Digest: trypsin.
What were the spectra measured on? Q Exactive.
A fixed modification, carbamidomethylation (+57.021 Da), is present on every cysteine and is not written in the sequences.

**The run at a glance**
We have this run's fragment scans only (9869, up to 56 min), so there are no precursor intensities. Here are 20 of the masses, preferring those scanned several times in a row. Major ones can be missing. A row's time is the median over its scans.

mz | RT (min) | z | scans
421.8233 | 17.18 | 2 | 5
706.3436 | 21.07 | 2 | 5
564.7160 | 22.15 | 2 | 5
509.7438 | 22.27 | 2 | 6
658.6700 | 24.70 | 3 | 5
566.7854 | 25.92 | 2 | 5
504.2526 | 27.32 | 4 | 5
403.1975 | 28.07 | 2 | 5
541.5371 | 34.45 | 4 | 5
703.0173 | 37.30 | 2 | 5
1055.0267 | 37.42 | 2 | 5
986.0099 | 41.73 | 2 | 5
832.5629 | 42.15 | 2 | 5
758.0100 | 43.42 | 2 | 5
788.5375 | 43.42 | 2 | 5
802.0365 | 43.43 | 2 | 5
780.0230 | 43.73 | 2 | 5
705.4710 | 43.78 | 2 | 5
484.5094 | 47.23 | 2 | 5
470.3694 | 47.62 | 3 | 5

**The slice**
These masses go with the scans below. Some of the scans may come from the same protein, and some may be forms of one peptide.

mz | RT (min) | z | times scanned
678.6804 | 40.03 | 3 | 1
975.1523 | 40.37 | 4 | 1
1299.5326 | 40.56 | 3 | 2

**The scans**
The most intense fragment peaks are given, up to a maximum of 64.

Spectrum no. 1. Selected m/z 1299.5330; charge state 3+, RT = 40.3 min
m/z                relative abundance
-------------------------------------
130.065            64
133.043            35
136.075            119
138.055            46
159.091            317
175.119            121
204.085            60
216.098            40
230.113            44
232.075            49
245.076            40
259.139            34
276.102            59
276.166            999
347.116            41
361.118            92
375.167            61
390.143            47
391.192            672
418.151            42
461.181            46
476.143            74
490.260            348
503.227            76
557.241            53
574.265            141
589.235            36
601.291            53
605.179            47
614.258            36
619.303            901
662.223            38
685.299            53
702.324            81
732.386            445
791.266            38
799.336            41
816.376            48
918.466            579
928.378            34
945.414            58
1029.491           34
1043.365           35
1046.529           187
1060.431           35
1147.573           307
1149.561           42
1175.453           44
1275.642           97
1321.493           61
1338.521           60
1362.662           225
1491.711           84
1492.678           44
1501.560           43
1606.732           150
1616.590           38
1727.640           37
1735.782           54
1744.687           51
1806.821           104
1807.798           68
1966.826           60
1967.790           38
Peak identities: 175.119 [y1 +R] | 276.166 [y2 +T] | 391.192 [y3 +D] | 490.260 [y4 +V] | 619.303 [y5 +E] | 732.386 [y6 +I] | 918.466 [y7 +W] | 1046.529 [y8 +Q] | 1147.573 [y9 +T] | 1275.642 [y10 +Q] | 1362.662 [y11 +S] | 1491.711 [y12 +E] | 1606.732 [y13 +D] | 1735.782 [y14 +E] | 1806.821 [y15 +A] | 1966.826 [y16 +C] | 375.167 [b3 +LNM[+15.9949]] | 503.227 [b4 +Q] | 574.265 [b5 +A] | 702.324 [b7 +GA] | 816.376 [b8 +N] | 945.414 [b9 +E] | 1060.431 [b10 +D] | 1175.453 [b11 +D] | 1338.521 [b12 +Y] | 1501.560 [b13 +Y] | 1616.590 [b14 +D] | 1744.687 [b16 +GA] | 259.139 [y2-NH3] | 601.291 [y5-H2O] | 1029.491 [y8-NH3] | 557.241 [b5-NH3] | 614.258 [b6-NH3] | 685.299 [b7-NH3] | 799.336 [b8-NH3] | 928.378 [b9-NH3] | 1321.493 [b12-NH3] | 1727.640 [b16-NH3] | 216.098 [int. SQ] | 230.113 [int. QT] | 232.075 [int. CA] | 245.076 [int. ED] | 276.102 [int. M[+15.9949]Q] | 347.116 [int. WC] | 361.118 [int. CAE] | 390.143 [int. NM[+15.9949]Q] | 418.151 [int. AWC] | 461.181 [int. NM[+15.9949]QA] | 476.143 [int. CAED] | 133.043 [C(cam) immonium] | 136.075 [Y immonium] | 159.091 [W immonium]
Possible sequences:
#1 LNM[+15.9949]QAGANEDDYYDGAWCAEDESQTQWIEVDTR [0.99]

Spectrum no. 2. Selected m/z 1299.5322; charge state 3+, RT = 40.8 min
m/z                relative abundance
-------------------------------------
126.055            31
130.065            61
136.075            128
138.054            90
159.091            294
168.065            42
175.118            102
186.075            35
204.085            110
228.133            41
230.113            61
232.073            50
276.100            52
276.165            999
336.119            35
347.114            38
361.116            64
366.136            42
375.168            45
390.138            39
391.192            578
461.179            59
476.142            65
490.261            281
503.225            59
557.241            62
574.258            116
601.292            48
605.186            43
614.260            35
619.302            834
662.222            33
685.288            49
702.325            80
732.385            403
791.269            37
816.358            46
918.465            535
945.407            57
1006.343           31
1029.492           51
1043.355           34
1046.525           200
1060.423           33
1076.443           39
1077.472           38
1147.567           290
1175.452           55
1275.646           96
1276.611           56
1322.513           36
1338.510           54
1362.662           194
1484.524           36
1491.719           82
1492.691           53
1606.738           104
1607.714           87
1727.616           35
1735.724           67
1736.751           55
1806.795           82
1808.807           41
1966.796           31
The same precursor as scan 1. Recurring here: that scan's y7, y8, y9, y10, y11, y12, y13 and y15.
Peak identities: 175.118 [y1 +R] | 276.165 [y2 +T] | 391.192 [y3 +D] | 490.261 [y4 +V] | 619.302 [y5 +E] | 732.385 [y6 +I] | 918.465 [y7 +W] | 1046.525 [y8 +Q] | 1147.567 [y9 +T] | 1275.646 [y10 +Q] | 1362.662 [y11 +S] | 1491.719 [y12 +E] | 1606.738 [y13 +D] | 1806.795 [y15 +AE] | 228.133 [b2 +LN] | 375.168 [b3 +M[+15.9949]] | 503.225 [b4 +Q] | 574.258 [b5 +A] | 702.325 [b7 +GA] | 816.358 [b8 +N] | 945.407 [b9 +E] | 1060.423 [b10 +D] | 1175.452 [b11 +D] | 1338.510 [b12 +Y] | 601.292 [y5-H2O] | 1029.492 [y8-NH3] | 557.241 [b5-NH3] | 614.260 [b6-NH3] | 685.288 [b7-NH3] | 230.113 [int. QT] | 232.073 [int. CA] | 276.100 [int. M[+15.9949]Q] | 336.119 [int. YDG] | 347.114 [int. WC] | 361.116 [int. CAE] | 461.179 [int. NM[+15.9949]QA] | 476.142 [int. CAED] | 136.075 [Y immonium] | 159.091 [W immonium]
Possible sequences:
#1 LNM[+15.9949]QAGANEDDYYDGAWCAEDESQTQWIEVDTR [0.99]

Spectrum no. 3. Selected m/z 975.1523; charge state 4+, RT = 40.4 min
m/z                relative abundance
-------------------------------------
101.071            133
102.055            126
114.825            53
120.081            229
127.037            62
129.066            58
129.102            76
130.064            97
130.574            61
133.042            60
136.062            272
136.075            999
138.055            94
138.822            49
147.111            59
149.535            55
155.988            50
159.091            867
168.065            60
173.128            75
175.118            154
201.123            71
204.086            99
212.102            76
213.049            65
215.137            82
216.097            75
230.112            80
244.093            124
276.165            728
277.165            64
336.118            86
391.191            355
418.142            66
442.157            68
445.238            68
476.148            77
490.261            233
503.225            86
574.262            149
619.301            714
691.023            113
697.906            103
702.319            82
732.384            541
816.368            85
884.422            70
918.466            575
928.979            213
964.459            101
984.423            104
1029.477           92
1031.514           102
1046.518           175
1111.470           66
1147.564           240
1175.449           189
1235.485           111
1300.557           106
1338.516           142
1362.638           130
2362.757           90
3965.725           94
Peak identities: 175.118 [y1 +R] | 276.165 [y2 +T] | 391.191 [y3 +D] | 490.261 [y4 +V] | 619.301 [y5 +E] | 732.384 [y6 +I] | 918.466 [y7 +W] | 1046.518 [y8 +Q] | 1147.564 [y9 +T] | 503.225 [b4] | 574.262 [b5 +A] | 702.319 [b7 +GA] | 816.368 [b8 +N] | 1175.449 [b11 +EDD] | 1338.516 [b12 +Y] | 129.066 [int. AG] | 212.102 [int. QT-H2O] | 216.097 [int. SQ] | 230.112 [int. QT] | 244.093 [int. NE] | 336.118 [int. YDG] | 442.157 [int. DYY] | 101.071 [Q immonium] | 102.055 [E immonium] | 133.042 [C(cam) immonium] | 136.075 [Y immonium] | 159.091 [W immonium]
Possible sequences:
#1 LNM[+15.9949]QAGANEDDYYDGAWCAEDESQTQWIEVDTR isolated at M+1 [0.98]

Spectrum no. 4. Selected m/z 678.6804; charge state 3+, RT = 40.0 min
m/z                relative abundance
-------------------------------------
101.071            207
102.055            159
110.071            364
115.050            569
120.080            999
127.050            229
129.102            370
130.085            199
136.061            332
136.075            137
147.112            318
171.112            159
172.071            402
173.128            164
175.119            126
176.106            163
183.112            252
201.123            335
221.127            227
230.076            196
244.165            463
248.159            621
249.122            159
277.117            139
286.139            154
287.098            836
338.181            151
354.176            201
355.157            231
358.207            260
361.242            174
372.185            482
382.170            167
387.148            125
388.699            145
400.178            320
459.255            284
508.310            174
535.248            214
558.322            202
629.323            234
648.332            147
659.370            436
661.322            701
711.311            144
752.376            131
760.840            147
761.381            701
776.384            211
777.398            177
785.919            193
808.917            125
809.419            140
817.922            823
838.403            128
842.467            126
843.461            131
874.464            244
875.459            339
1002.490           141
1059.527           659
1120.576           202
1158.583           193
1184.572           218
Peak identities: 147.112 [y1 +K] | 248.159 [y2 +T] | 361.242 [y3 +I] | 508.310 [y4 +F] | 1184.572 [y10] | 661.322 [y11(2+) +H] | 761.381 [y13(2+) +SI] | 817.922 [y14(2+) +L] | 874.464 [y15(2+) +L] | 115.050 [b2 +GG] | 172.071 [b3 +G] | 287.098 [b4 +D] | 400.178 [b5 +L] | 129.102 [y1-H2O] | 130.085 [y1-NH3] | 1120.576 [y10-CH4SO] | 629.323 [y11-CH4SO(2+)] | 752.376 [y13-H2O(2+)] | 785.919 [y14-CH4SO(2+)] | 808.917 [y14-H2O(2+)] | 842.467 [y15-CH4SO(2+)] | 382.170 [b5-H2O] | 372.185 [a5] | 173.128 [int. LS-CO] | 183.112 [int. LS-H2O] | 201.123 [int. LS] | 230.076 [int. GGD] | 249.122 [int. EF-CO] | 277.117 [int. EF] | 286.139 [int. GDL] | 338.181 [int. SIH] | 102.055 [E immonium] | 110.071 [H immonium] | 120.080 [F immonium] | 809.419 [y14-H2O(2+) M+1]
Possible sequences:
#1 GGGDLLSIHSM[+15.9949]AELEFITK [0.99]

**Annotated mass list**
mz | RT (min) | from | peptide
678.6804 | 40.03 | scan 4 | GGGDLLSIHSM[+15.9949]AELEFITK
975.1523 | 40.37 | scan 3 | LNM[+15.9949]QAGANEDDYYDGAWCAEDESQTQWIEVDTR isolated at M+1
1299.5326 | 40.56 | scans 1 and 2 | LNM[+15.9949]QAGANEDDYYDGAWCAEDESQTQWIEVDTR